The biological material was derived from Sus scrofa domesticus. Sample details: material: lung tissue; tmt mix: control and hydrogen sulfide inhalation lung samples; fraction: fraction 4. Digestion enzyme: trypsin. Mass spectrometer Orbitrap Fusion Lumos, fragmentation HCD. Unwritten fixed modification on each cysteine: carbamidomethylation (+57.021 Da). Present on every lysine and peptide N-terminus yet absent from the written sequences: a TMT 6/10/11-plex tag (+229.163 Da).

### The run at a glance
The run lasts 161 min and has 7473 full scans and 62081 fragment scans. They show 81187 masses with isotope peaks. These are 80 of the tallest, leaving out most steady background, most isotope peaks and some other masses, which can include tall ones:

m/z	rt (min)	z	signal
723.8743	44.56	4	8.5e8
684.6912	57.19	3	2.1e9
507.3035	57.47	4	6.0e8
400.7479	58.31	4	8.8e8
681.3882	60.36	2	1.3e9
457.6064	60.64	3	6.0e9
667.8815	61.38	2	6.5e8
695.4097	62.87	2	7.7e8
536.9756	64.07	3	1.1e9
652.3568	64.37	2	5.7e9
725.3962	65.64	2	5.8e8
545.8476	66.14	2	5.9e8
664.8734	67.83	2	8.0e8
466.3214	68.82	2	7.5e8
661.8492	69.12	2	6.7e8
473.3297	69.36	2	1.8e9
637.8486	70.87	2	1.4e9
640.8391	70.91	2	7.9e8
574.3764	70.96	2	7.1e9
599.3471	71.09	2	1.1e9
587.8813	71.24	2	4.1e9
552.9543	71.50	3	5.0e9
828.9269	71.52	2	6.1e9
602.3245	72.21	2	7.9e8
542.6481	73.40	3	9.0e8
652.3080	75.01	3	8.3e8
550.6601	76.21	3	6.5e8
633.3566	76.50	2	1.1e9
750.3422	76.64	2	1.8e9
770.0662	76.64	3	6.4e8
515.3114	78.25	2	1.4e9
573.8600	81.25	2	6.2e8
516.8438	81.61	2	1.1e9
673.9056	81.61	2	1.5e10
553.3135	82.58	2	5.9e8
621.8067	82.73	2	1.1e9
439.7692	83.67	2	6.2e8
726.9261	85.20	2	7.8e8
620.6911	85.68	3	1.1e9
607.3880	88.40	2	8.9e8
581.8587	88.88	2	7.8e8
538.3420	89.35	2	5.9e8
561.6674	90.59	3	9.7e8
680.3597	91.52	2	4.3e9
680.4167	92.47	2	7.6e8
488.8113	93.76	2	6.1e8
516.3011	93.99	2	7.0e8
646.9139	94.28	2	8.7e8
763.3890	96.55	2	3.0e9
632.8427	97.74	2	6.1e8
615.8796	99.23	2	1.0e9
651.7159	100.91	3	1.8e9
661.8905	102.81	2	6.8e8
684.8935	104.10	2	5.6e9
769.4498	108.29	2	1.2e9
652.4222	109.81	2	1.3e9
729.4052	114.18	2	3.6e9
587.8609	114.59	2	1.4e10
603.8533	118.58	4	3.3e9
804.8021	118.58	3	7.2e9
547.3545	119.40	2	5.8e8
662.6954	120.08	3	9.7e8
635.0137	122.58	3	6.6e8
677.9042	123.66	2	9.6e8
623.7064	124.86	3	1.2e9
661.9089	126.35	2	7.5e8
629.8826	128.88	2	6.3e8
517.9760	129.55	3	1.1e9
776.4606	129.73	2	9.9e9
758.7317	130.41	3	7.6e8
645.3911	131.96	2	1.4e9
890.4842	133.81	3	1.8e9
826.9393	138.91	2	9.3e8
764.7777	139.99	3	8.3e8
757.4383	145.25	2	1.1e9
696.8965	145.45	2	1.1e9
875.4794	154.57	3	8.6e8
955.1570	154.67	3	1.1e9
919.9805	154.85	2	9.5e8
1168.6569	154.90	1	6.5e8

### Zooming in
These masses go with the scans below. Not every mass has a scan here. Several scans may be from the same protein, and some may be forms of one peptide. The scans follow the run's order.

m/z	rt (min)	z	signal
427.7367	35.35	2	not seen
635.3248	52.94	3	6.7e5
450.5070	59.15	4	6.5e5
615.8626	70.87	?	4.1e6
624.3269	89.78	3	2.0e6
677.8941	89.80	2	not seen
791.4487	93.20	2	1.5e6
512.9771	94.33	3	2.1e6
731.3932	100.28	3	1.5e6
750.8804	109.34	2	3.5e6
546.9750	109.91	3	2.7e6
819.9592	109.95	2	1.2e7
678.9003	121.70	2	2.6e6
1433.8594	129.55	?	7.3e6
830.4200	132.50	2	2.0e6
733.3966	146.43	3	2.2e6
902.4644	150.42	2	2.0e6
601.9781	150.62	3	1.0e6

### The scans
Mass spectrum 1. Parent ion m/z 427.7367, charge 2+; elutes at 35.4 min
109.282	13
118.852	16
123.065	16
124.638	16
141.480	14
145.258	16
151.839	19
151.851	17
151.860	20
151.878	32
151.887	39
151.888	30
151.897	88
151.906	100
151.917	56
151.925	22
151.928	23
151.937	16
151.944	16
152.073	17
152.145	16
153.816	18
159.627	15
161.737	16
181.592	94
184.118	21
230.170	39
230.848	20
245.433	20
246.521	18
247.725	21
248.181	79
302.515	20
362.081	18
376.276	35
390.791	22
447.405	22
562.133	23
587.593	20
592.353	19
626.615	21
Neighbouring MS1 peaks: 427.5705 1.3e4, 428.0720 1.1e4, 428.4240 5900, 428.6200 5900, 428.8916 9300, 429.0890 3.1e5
Fragment ions: -
Ranked matches: unknown

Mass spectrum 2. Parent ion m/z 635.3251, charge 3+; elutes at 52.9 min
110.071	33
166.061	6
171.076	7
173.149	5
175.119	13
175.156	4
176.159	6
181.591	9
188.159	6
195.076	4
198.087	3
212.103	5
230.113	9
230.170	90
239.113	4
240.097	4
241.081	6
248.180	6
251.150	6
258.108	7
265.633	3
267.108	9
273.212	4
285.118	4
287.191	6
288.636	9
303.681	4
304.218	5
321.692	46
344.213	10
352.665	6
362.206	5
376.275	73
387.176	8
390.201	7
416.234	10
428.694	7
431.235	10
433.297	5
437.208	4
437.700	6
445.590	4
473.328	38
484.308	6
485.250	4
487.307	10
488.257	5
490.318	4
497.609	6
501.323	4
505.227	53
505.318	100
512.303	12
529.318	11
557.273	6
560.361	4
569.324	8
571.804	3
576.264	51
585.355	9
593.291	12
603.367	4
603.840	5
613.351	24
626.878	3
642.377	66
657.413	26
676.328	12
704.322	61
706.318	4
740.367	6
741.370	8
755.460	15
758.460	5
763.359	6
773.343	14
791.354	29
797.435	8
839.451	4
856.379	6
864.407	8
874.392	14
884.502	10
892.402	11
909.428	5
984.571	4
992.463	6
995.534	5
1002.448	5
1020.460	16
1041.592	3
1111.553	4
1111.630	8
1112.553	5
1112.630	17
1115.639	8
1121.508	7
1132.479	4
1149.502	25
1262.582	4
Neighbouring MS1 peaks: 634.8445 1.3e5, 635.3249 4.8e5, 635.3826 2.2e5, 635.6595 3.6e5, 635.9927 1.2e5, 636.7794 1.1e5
Fragment ions: 110.071 (H immonium), 212.103 (TQ-H2O internal), 230.113 (TQ internal), 230.170 (cleaved tag), 239.113 (HE-CO internal), 240.097 (QE-H2O internal), 251.150 (IH internal), 258.108 (QE internal), 267.108 (HE internal), 321.692 (y3^2+), 362.206 (a1), 376.275 (y1), 390.201 (b1), 487.307 (y2-H2O), 505.227 (b2), 505.318 (y2), 576.264 (b3), 642.377 (y3), 676.328 (a4), 704.322 (b4), 755.460 (y4), 763.359 (a5), 773.343 (b5-H2O), 791.354 (b5), 864.407 (a6), 874.392 (b6-H2O), 884.502 (y5), 892.402 (b6), 992.463 (a7), 995.534 (y6-NH3), 1002.448 (b7-H2O), 1020.460 (b7), 1121.508 (a8), 1132.479 (b8-NH3), 1149.502 (b8), 1262.582 (b9)
Ranked matches:
  CDAQSTQEIHEK (99%)

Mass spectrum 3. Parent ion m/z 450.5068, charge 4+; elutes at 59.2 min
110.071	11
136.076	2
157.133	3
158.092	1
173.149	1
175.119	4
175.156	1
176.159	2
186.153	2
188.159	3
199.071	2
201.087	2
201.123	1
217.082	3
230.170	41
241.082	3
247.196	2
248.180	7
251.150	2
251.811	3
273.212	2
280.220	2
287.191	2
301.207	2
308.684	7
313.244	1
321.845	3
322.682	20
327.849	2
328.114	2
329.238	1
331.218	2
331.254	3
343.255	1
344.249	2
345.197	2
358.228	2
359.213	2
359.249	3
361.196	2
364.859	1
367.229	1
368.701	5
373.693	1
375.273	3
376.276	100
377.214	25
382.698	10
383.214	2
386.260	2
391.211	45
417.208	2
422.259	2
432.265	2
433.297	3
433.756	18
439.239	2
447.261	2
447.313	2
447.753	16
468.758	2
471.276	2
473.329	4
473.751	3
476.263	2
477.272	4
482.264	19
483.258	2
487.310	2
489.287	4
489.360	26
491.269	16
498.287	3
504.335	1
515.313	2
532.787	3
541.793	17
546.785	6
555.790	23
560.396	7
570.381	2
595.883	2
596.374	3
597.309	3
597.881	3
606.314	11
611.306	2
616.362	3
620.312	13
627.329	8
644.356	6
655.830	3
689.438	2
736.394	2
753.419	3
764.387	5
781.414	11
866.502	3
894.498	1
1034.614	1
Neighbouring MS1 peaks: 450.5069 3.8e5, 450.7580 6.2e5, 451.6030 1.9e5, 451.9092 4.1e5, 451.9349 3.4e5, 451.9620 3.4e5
Fragment ions: 110.071 (H immonium), 199.071 (SE-H2O internal), 201.087 (EA internal), 201.123 (LS internal), 217.082 (SE internal), 230.170 (cleaved tag), 251.150 (HL internal), 322.682 (b3^2+), 327.849 (b6^3+), 359.249 (y1-NH3), 376.276 (y1), 382.698 (b4-NH3^2+), 391.211 (b4^2+), 439.239 (b5-NH3^2+), 447.753 (b5^2+), 482.264 (b6-H2O^2+), 489.360 (y2), 491.269 (b6^2+), 498.287 (b2-NH3), 515.313 (b2), 546.785 (b7-H2O^2+), 555.790 (b7^2+), 560.396 (y3), 611.306 (b8-H2O^2+), 616.362 (a3), 620.312 (b8^2+), 627.329 (b3-NH3), 644.356 (b3), 655.830 (b9^2+), 689.438 (y4), 753.419 (a4), 764.387 (b4-NH3), 781.414 (b4), 866.502 (a5), 894.498 (b5)
Ranked matches:
  REEHLSEEAIK (99%)

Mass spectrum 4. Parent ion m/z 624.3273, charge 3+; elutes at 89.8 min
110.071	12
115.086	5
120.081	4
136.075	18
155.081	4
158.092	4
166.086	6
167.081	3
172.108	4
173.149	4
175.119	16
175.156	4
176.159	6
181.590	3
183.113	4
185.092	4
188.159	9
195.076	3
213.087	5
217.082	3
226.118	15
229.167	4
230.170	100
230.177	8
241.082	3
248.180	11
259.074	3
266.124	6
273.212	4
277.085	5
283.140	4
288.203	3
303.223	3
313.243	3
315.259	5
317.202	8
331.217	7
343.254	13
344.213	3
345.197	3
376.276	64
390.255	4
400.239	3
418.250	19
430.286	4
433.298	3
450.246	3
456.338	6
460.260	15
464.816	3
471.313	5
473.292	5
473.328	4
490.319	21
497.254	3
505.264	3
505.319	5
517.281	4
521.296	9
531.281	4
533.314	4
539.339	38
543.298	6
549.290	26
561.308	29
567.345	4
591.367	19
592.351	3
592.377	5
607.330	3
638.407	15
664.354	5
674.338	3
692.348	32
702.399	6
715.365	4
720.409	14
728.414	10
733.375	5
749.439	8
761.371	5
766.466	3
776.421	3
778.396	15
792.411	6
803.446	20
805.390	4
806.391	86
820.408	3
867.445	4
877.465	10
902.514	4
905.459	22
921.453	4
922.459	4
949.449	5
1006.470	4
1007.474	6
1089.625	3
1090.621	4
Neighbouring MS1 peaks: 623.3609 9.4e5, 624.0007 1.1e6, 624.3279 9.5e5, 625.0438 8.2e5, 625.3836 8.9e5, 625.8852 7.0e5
Fragment ions: 230.170 (cleaved tag), 303.223 (a1), 331.217 (b1), 376.276 (y1), 460.260 (b2), 473.292 (y2-NH3), 490.319 (y2), 533.314 (a3), 543.298 (b3-H2O), 561.308 (b3), 591.367 (y3), 664.354 (a4), 674.338 (b4-H2O), 692.348 (b4), 702.399 (y4-H2O), 720.409 (y4), 778.396 (a5), 803.446 (y5-CH4SO), 806.391 (b5), 867.445 (y5), 877.465 (a6), 902.514 (y6-CH4SO), 905.459 (b6)
Ranked matches:
  TETMNVVM[Oxidation]ETNK (99%)
Probably co-isolated: STMPSSEGPQVYK [z=3] - 418.250 (b2), 539.339 (y2), 549.290 (b3), 638.407 (y3), 733.375 (b5), 766.466 (y4), 820.408 (b6), 949.449 (b7), 1006.470 (b8)

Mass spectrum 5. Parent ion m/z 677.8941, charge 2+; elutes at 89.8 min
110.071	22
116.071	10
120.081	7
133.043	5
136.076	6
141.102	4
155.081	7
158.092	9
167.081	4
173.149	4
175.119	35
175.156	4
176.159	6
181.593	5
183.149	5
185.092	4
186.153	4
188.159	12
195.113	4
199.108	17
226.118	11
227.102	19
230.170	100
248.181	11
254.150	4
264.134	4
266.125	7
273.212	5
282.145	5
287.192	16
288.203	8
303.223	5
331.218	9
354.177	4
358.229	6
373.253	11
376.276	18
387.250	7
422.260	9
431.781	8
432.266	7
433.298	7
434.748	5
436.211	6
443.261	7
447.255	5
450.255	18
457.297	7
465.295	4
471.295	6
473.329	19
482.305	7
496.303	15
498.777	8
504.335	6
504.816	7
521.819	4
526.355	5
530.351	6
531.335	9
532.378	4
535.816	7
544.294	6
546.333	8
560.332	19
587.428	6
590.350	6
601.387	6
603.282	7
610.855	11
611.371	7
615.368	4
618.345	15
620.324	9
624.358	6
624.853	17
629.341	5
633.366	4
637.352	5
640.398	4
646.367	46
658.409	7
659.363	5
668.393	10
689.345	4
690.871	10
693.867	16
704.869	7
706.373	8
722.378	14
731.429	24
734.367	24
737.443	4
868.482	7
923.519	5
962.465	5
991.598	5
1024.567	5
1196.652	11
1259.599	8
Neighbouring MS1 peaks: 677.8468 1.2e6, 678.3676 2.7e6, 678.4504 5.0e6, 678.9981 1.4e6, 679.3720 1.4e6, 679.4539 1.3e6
Fragment ions: 110.071 (H immonium), 158.092 (y1-NH3), 175.119 (y1), 230.170 (cleaved tag), 288.203 (y2), 303.223 (a1), 331.218 (b1), 432.266 (b2), 434.748 (b5^2+), 498.777 (b6^2+), 590.350 (a3), 618.345 (b3), 624.358 (y5), 731.429 (b4), 737.443 (y6), 868.482 (b5), 923.519 (y7), 1024.567 (y8)
Ranked matches:
  TTWLHQALR (99%)

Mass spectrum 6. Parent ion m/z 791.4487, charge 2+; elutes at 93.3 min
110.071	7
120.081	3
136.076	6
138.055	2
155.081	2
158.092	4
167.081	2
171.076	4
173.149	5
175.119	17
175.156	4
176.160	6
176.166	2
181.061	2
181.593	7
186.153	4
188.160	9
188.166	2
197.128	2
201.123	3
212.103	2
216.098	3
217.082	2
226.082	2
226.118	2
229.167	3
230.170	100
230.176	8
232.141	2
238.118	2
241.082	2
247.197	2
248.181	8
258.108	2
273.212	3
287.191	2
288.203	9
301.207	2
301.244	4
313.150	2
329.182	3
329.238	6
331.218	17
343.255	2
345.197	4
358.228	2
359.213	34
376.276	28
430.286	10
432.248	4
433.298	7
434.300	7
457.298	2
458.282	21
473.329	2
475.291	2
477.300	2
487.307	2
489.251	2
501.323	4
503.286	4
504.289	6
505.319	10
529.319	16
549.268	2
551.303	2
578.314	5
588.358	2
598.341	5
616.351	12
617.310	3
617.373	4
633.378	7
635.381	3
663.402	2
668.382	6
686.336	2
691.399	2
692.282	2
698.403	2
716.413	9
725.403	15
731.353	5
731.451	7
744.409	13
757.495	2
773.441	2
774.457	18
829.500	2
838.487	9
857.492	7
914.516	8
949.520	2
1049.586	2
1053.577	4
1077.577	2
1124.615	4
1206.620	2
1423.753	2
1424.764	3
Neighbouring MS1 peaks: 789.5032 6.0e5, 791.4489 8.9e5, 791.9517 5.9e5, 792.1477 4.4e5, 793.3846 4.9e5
Fragment ions: 136.076 (Y immonium), 230.170 (cleaved tag), 329.182 (SQL internal), 331.218 (a1), 359.213 (b1), 376.276 (y1), 430.286 (a2), 458.282 (b2), 487.307 (y2-H2O), 501.323 (a3), 505.319 (y2), 529.319 (b3), 588.358 (a4), 598.341 (b4-H2O), 616.351 (b4), 668.382 (y3), 716.413 (a5), 725.403 (y4), 744.409 (b5), 829.500 (a6), 838.487 (y5), 857.492 (b6), 914.516 (b7), 949.520 (y6-NH3), 1049.586 (a8), 1053.577 (y7), 1077.577 (b8), 1124.615 (y8), 1206.620 (b9)
Ranked matches:
  EVASQLGYEK (99%)

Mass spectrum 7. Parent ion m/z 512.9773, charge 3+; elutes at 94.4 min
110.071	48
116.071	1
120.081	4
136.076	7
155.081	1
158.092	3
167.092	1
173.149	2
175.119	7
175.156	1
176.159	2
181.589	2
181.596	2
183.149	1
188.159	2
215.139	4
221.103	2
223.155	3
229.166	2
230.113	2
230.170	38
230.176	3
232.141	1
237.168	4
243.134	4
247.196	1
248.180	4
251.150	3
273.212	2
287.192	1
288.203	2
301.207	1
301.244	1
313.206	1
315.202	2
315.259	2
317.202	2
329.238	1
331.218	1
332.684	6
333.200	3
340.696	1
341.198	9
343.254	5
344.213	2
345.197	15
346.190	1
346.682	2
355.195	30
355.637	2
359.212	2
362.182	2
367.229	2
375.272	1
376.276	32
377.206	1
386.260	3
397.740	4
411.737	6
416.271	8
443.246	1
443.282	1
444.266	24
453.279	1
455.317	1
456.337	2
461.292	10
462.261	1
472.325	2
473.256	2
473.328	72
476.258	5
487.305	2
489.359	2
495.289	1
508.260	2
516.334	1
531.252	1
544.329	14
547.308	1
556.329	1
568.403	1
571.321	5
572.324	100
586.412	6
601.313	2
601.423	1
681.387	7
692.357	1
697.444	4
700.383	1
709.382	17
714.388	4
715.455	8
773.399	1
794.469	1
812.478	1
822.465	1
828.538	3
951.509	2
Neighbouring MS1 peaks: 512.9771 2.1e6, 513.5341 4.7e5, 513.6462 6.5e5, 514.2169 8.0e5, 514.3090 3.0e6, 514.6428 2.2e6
Fragment ions: 110.071 (H immonium), 215.139 (LE-CO internal), 223.155 (HL-CO internal), 230.170 (cleaved tag), 237.168 (y2^2+), 243.134 (LE internal), 251.150 (HL internal), 317.202 (a1), 345.197 (b1), 346.190 (b4-H2O^2+), 346.682 (b4-NH3^2+), 355.195 (b4^2+), 376.276 (y1), 411.737 (b5^2+), 416.271 (a2), 444.266 (b2), 455.317 (y2-H2O), 473.328 (y2), 476.258 (b6^2+), 544.329 (a3), 568.403 (y3-H2O), 572.324 (b3), 586.412 (y3), 681.387 (a4), 692.357 (b4-NH3), 697.444 (y4-H2O), 709.382 (b4), 715.455 (y4), 794.469 (a5), 822.465 (b5), 828.538 (y5), 951.509 (b6)
Ranked matches:
  DVQHLELPK (99%)

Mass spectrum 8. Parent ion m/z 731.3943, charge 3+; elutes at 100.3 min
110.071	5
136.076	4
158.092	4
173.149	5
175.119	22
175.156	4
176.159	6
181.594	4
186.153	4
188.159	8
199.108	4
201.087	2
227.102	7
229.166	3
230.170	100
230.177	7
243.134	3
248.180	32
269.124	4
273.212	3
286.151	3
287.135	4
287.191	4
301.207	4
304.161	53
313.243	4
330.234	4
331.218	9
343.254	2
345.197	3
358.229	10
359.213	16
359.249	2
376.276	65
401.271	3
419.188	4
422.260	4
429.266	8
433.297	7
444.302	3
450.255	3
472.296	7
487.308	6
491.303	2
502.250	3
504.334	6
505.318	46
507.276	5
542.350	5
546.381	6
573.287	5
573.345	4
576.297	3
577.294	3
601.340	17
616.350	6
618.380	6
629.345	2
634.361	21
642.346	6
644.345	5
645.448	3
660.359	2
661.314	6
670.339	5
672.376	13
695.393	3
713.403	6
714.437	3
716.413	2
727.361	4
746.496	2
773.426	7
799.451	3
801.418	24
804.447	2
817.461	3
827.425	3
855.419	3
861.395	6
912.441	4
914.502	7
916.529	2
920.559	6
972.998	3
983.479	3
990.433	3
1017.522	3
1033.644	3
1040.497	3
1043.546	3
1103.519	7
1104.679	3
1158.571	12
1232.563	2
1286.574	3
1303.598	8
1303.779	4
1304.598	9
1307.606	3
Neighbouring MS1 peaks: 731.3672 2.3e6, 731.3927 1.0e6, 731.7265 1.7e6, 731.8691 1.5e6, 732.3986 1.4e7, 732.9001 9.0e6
Fragment ions: -
Ranked matches: no peptide assigned
Part of the spectrum fits: ELEAELEDER [z=2] - 175.119 (y1), 304.161 (y2), 419.188 (y3), 472.296 (b2), 601.340 (b3), 661.314 (y5), 672.376 (b4), 801.418 (b5), 861.395 (y7), 914.502 (b6), 990.433 (y8), 1043.546 (b7), 1103.519 (y9), 1158.571 (b8)

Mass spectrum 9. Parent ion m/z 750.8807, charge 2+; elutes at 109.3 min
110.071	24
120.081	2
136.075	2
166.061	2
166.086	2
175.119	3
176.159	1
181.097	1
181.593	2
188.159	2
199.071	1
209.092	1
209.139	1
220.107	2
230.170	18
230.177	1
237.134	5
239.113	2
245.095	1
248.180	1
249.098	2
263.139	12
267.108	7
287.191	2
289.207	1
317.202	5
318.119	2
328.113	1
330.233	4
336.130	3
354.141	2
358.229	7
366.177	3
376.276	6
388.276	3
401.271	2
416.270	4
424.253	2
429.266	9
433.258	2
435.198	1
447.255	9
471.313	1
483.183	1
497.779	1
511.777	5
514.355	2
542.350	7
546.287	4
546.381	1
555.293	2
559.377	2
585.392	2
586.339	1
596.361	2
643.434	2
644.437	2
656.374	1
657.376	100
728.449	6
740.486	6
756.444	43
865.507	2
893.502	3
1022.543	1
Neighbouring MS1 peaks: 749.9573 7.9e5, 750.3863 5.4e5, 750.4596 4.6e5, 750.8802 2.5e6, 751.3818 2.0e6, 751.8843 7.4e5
Fragment ions: 110.071 (H immonium), 120.081 (F immonium), 166.086 (y1), 209.139 (VH-CO internal), 230.170 (cleaved tag), 237.134 (VH internal), 239.113 (HE-CO internal), 249.098 (HE-H2O internal), 263.139 (y2), 267.108 (HE internal), 287.191 (b1), 330.233 (a2), 336.130 (HES-H2O internal), 354.141 (HES internal), 358.229 (b2), 366.177 (VHE internal), 401.271 (a3), 429.266 (b3), 447.255 (b7^2+), 483.183 (HESE internal), 511.777 (b8^2+), 514.355 (a4), 542.350 (b4), 546.287 (b9-H2O^2+), 555.293 (b9^2+), 657.376 (b5), 728.449 (a6), 756.444 (b6), 865.507 (a7), 893.502 (b7), 1022.543 (b8)
Ranked matches:
  GAALDVHESEPF (99%)

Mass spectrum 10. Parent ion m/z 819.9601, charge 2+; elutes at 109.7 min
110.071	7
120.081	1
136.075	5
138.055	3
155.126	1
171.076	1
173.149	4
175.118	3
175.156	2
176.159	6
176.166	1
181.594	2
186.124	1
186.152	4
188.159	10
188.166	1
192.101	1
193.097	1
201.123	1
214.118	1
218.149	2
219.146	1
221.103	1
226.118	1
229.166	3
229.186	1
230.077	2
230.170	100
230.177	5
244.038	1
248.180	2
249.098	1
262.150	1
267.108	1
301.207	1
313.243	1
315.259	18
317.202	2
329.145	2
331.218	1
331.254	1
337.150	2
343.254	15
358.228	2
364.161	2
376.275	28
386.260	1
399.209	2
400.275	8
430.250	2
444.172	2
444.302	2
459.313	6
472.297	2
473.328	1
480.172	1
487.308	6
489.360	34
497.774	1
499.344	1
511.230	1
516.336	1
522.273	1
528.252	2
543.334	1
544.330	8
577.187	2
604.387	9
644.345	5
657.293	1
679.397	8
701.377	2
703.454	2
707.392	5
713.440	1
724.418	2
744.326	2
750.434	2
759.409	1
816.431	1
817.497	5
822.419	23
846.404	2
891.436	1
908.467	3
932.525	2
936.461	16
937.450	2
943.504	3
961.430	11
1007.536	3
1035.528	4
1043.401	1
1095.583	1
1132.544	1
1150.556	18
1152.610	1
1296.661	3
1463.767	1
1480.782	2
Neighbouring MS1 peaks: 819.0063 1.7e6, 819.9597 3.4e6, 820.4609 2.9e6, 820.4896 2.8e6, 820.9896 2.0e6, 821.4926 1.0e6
Fragment ions: 136.075 (Y immonium), 186.124 (NV-CO internal), 214.118 (NV internal), 230.077 (DN internal), 230.170 (cleaved tag), 315.259 (a1), 329.145 (DNV internal), 343.254 (b1), 376.275 (y1), 400.275 (b2), 444.172 (DNVD internal), 459.313 (a3), 487.308 (b3), 489.360 (y2), 516.336 (a4), 544.330 (b4), 604.387 (y3), 679.397 (a5), 703.454 (y4), 707.392 (b5), 817.497 (y5), 822.419 (b6), 908.467 (a7), 932.525 (y6), 936.461 (b7), 1007.536 (a8), 1035.528 (b8), 1095.583 (y7), 1132.544 (b9-H2O), 1150.556 (b9), 1152.610 (y8), 1296.661 (y10)
Ranked matches:
  IGSGYDNVDIK (99%)

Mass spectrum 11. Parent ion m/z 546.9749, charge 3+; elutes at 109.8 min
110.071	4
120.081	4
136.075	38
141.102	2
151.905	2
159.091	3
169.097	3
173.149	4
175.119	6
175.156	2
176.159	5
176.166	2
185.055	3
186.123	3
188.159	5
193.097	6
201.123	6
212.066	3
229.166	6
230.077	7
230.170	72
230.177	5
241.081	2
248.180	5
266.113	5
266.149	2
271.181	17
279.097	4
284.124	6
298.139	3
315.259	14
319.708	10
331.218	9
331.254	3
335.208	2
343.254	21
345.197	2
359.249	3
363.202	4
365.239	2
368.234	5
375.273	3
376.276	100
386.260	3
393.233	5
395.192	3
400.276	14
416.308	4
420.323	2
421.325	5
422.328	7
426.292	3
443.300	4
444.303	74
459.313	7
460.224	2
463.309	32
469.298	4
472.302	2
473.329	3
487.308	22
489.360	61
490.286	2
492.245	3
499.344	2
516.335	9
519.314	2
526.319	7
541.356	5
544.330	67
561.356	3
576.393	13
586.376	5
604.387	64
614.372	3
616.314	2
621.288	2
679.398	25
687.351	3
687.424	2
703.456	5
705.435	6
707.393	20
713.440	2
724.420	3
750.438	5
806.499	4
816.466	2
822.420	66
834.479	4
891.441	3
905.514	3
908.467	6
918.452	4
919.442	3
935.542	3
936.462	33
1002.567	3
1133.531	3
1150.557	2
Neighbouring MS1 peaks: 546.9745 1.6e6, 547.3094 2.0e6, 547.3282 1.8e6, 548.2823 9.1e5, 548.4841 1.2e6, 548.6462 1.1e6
Same neutral mass as scan 10, in a different charge state and at about the same time. Recurring here: scan 10's b5, b6, b7, b9, y1, y2, y3 and y4.
Fragment ions: 136.075 (Y immonium), 230.077 (DN internal), 230.170 (cleaved tag), 279.097 (YD internal), 315.259 (a1), 343.254 (b1), 359.249 (y1-NH3), 376.276 (y1), 400.276 (b2), 459.313 (a3), 469.298 (b3-H2O), 487.308 (b3), 489.360 (y2), 516.335 (a4), 526.319 (b4-H2O), 544.330 (b4), 586.376 (y3-H2O), 604.387 (y3), 679.398 (a5), 703.456 (y4), 707.393 (b5), 822.420 (b6), 908.467 (a7), 918.452 (b7-H2O), 919.442 (b7-NH3), 936.462 (b7), 1133.531 (b9-NH3), 1150.557 (b9)
Ranked matches:
  IGSGYDNVDIK (99%)

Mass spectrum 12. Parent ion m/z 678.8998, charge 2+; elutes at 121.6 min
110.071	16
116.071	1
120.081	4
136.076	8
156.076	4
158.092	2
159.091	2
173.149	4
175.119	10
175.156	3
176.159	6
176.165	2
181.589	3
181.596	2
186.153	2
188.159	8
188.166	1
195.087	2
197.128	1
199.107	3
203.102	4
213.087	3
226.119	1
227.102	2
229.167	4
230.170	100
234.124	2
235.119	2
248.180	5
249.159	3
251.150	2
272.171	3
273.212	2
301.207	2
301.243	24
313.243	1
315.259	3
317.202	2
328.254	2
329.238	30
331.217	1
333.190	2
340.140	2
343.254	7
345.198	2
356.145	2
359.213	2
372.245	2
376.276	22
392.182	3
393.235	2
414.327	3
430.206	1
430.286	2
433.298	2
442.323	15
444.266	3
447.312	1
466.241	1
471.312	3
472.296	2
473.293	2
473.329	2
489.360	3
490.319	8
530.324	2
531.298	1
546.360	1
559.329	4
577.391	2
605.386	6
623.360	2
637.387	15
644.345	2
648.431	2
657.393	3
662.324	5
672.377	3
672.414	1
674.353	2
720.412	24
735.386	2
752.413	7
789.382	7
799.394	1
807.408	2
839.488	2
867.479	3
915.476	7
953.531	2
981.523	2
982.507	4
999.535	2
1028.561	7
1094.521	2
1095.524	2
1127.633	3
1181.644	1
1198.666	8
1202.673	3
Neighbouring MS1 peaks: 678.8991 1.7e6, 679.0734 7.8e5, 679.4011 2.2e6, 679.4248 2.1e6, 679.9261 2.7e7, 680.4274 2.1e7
Fragment ions: 120.081 (F immonium), 136.076 (Y immonium), 230.170 (cleaved tag), 301.243 (a1), 329.238 (b1), 376.276 (y1), 392.182 (LYD internal), 414.327 (a2), 442.323 (b2), 473.293 (y2-NH3), 490.319 (y2), 577.391 (a3), 605.386 (b3), 637.387 (y3), 720.412 (b4), 735.386 (y4-NH3), 752.413 (y4), 839.488 (a5), 867.479 (b5), 915.476 (y5), 953.531 (a6), 981.523 (b6), 1028.561 (y6)
Ranked matches:
  VLYDFNK (99%)

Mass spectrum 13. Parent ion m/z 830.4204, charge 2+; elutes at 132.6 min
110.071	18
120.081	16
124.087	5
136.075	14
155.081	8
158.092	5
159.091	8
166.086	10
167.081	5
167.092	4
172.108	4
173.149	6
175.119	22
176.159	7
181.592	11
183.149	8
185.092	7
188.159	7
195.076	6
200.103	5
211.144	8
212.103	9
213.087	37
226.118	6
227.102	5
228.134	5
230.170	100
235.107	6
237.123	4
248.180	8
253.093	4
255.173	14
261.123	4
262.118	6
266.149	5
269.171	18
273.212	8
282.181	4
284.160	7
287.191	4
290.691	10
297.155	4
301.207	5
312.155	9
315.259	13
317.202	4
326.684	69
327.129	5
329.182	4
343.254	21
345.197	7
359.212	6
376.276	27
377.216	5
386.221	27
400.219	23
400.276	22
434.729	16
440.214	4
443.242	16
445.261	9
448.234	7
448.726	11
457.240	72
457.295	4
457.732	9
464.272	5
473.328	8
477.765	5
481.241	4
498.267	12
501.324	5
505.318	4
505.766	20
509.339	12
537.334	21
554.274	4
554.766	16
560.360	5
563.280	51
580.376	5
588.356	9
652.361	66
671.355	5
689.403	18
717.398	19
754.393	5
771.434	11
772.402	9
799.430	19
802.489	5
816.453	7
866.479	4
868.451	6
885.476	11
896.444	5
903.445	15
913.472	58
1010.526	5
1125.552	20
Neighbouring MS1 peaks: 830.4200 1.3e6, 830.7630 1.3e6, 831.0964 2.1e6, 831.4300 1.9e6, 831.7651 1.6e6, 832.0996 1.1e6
Fragment ions: -
Ranked matches: unassigned

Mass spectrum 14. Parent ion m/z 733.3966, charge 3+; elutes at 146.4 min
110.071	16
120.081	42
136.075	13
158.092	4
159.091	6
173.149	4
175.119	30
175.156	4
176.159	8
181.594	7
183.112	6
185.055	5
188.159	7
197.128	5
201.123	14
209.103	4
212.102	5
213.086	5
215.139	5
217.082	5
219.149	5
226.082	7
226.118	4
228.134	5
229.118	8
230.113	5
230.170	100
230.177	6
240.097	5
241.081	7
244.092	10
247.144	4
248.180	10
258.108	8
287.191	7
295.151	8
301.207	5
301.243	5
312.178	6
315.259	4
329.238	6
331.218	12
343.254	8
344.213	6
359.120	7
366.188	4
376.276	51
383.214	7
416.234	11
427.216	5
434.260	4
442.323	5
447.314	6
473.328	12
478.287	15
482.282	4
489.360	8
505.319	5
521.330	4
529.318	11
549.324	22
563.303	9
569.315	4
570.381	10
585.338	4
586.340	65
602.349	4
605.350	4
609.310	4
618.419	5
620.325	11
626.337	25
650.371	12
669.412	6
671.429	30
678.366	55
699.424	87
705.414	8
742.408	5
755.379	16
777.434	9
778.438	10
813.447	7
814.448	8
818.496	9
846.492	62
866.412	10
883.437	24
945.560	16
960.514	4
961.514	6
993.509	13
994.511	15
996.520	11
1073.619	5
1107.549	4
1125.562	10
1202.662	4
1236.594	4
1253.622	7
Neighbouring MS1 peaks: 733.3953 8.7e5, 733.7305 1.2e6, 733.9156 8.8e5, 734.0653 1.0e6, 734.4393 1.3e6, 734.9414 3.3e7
Fragment ions: 110.071 (H immonium), 120.081 (F immonium), 158.092 (y1-NH3), 175.119 (y1), 209.103 (AH internal), 219.149 (FV-CO internal), 228.134 (VQ internal), 230.113 (QE-CO internal), 230.170 (cleaved tag), 240.097 (QE-H2O internal), 247.144 (FV internal), 258.108 (QE internal), 287.191 (b1), 295.151 (y2-NH3), 312.178 (y2), 366.188 (y3-NH3), 383.214 (y3), 416.234 (b2), 482.282 (y4), 529.318 (b3), 569.315 (y5), 586.340 (b4), 609.310 (y6-NH3), 626.337 (y6), 671.429 (a5), 699.424 (b5), 755.379 (y7), 818.496 (a6), 846.492 (b6), 866.412 (y8-NH3), 883.437 (y8), 945.560 (b7), 996.520 (y9), 1073.619 (b8), 1107.549 (y10-H2O), 1125.562 (y10), 1202.662 (b9), 1236.594 (y11-NH3), 1253.622 (y11)
Ranked matches:
  GELGIFVQEIQEGSVAHR (99%)

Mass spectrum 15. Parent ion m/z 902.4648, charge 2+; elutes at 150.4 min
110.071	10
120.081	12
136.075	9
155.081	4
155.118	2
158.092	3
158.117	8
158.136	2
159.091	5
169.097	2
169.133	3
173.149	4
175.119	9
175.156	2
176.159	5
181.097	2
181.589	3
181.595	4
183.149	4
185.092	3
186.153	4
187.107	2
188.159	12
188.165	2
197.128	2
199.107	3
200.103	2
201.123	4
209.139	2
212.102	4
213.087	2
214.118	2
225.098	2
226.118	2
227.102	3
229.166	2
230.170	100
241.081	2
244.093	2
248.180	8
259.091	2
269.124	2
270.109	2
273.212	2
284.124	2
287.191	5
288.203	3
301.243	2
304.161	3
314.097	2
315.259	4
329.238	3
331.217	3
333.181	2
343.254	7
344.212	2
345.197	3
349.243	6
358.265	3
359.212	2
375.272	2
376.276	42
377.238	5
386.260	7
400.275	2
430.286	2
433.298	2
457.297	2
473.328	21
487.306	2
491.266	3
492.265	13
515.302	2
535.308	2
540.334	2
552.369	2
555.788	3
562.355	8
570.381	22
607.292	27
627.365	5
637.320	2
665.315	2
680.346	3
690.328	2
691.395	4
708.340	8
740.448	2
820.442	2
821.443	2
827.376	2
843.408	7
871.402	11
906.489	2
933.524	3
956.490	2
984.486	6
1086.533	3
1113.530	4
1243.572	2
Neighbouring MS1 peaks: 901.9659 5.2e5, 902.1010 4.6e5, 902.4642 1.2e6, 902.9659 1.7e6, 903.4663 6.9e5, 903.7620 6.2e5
Fragment ions: 120.081 (F immonium), 136.075 (Y immonium), 159.091 (W immonium), 230.170 (cleaved tag), 349.243 (a1), 358.265 (y1-H2O), 376.276 (y1), 377.238 (b1), 492.265 (b2), 562.355 (y2), 607.292 (b3), 680.346 (a4), 690.328 (b4-H2O), 691.395 (y3), 708.340 (b4), 820.442 (y4), 843.408 (a5), 871.402 (b5), 933.524 (y5), 956.490 (a6), 984.486 (b6), 1113.530 (b7)
Ranked matches:
  FDDTYLEEWK (99%)

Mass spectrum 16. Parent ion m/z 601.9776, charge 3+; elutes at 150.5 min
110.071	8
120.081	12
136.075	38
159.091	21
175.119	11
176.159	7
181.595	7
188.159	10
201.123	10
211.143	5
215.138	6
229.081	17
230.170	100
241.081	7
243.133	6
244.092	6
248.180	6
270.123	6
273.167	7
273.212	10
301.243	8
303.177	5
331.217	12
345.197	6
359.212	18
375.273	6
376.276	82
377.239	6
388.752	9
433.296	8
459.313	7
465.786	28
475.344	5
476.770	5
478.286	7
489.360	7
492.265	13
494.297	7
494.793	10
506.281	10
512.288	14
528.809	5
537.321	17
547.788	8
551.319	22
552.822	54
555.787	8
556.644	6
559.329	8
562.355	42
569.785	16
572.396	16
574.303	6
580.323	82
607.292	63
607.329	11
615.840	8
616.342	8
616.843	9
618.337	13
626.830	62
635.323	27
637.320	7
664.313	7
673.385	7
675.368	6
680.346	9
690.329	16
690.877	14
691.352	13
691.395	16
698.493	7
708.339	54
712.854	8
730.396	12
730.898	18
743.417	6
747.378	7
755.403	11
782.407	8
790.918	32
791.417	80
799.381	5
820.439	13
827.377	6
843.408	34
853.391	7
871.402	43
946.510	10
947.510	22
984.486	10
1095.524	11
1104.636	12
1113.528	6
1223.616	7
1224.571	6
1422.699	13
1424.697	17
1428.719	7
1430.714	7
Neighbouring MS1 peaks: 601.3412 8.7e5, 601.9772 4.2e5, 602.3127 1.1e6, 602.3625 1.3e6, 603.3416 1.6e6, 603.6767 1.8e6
The same neutral mass as scan 15, at another charge and at about the same time. The peaks in common include that scan's b4, b5, b6, b7, y1, y2, y3 and y4.
Fragment ions: 120.081 (F immonium), 136.075 (Y immonium), 159.091 (W immonium), 230.170 (cleaved tag), 273.167 (y2-NH3^2+), 376.276 (y1), 377.239 (b1), 492.265 (b2), 562.355 (y2), 607.292 (b3), 673.385 (y3-H2O), 680.346 (a4), 690.329 (b4-H2O), 691.395 (y3), 708.339 (b4), 820.439 (y4), 843.408 (a5), 853.391 (b5-H2O), 871.402 (b5), 984.486 (b6), 1095.524 (b7-H2O), 1113.528 (b7), 1224.571 (b8-H2O)
Ranked matches:
  FDDTYLEEWK (99%)

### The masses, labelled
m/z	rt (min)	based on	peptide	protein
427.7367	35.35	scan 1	unassigned	-
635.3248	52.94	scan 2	CDAQSTQEIHEK	CTBP2
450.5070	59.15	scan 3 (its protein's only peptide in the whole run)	REEHLSEEAIK	AFTPH (rests on one peptide)
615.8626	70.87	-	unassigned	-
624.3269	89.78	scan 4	TETMNVVM[Oxidation]ETNK	TPR
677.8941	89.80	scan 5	TTWLHQALR	a variant or close relative of CTBP2
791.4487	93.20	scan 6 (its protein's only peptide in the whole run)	EVASQLGYEK	Ras guanyl-releasing protein 3 isoform X1 (A0A480EHI4) (rests on one peptide)
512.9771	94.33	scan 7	DVQHLELPK	MPDZ
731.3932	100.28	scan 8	unassigned	-
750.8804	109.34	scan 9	GAALDVHESEPF	CTBP2
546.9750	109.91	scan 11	IGSGYDNVDIK	CTBP2
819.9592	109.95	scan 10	IGSGYDNVDIK	CTBP2
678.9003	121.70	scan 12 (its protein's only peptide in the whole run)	VLYDFNK	MPHOSPH10 (rests on one peptide)
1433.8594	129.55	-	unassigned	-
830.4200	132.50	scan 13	unassigned	-
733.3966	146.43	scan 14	GELGIFVQEIQEGSVAHR	MPDZ
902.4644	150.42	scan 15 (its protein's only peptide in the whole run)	FDDTYLEEWK	PIGN (rests on one peptide)
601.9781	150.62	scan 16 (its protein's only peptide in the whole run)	FDDTYLEEWK	PIGN (rests on one peptide)

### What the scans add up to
- Scans 2, 5, 9, 10 and 11: 4 peptides of C-terminal-binding protein 2 (CTBP2, A0A8D1ZZ14) or of its close relatives.
- Scans 7 and 14: 2 peptides of Multiple PDZ domain protein (MPDZ, A0A8D1JHG9). These scans cover residues 161-178 and 1512-1520 of its 2102 residues.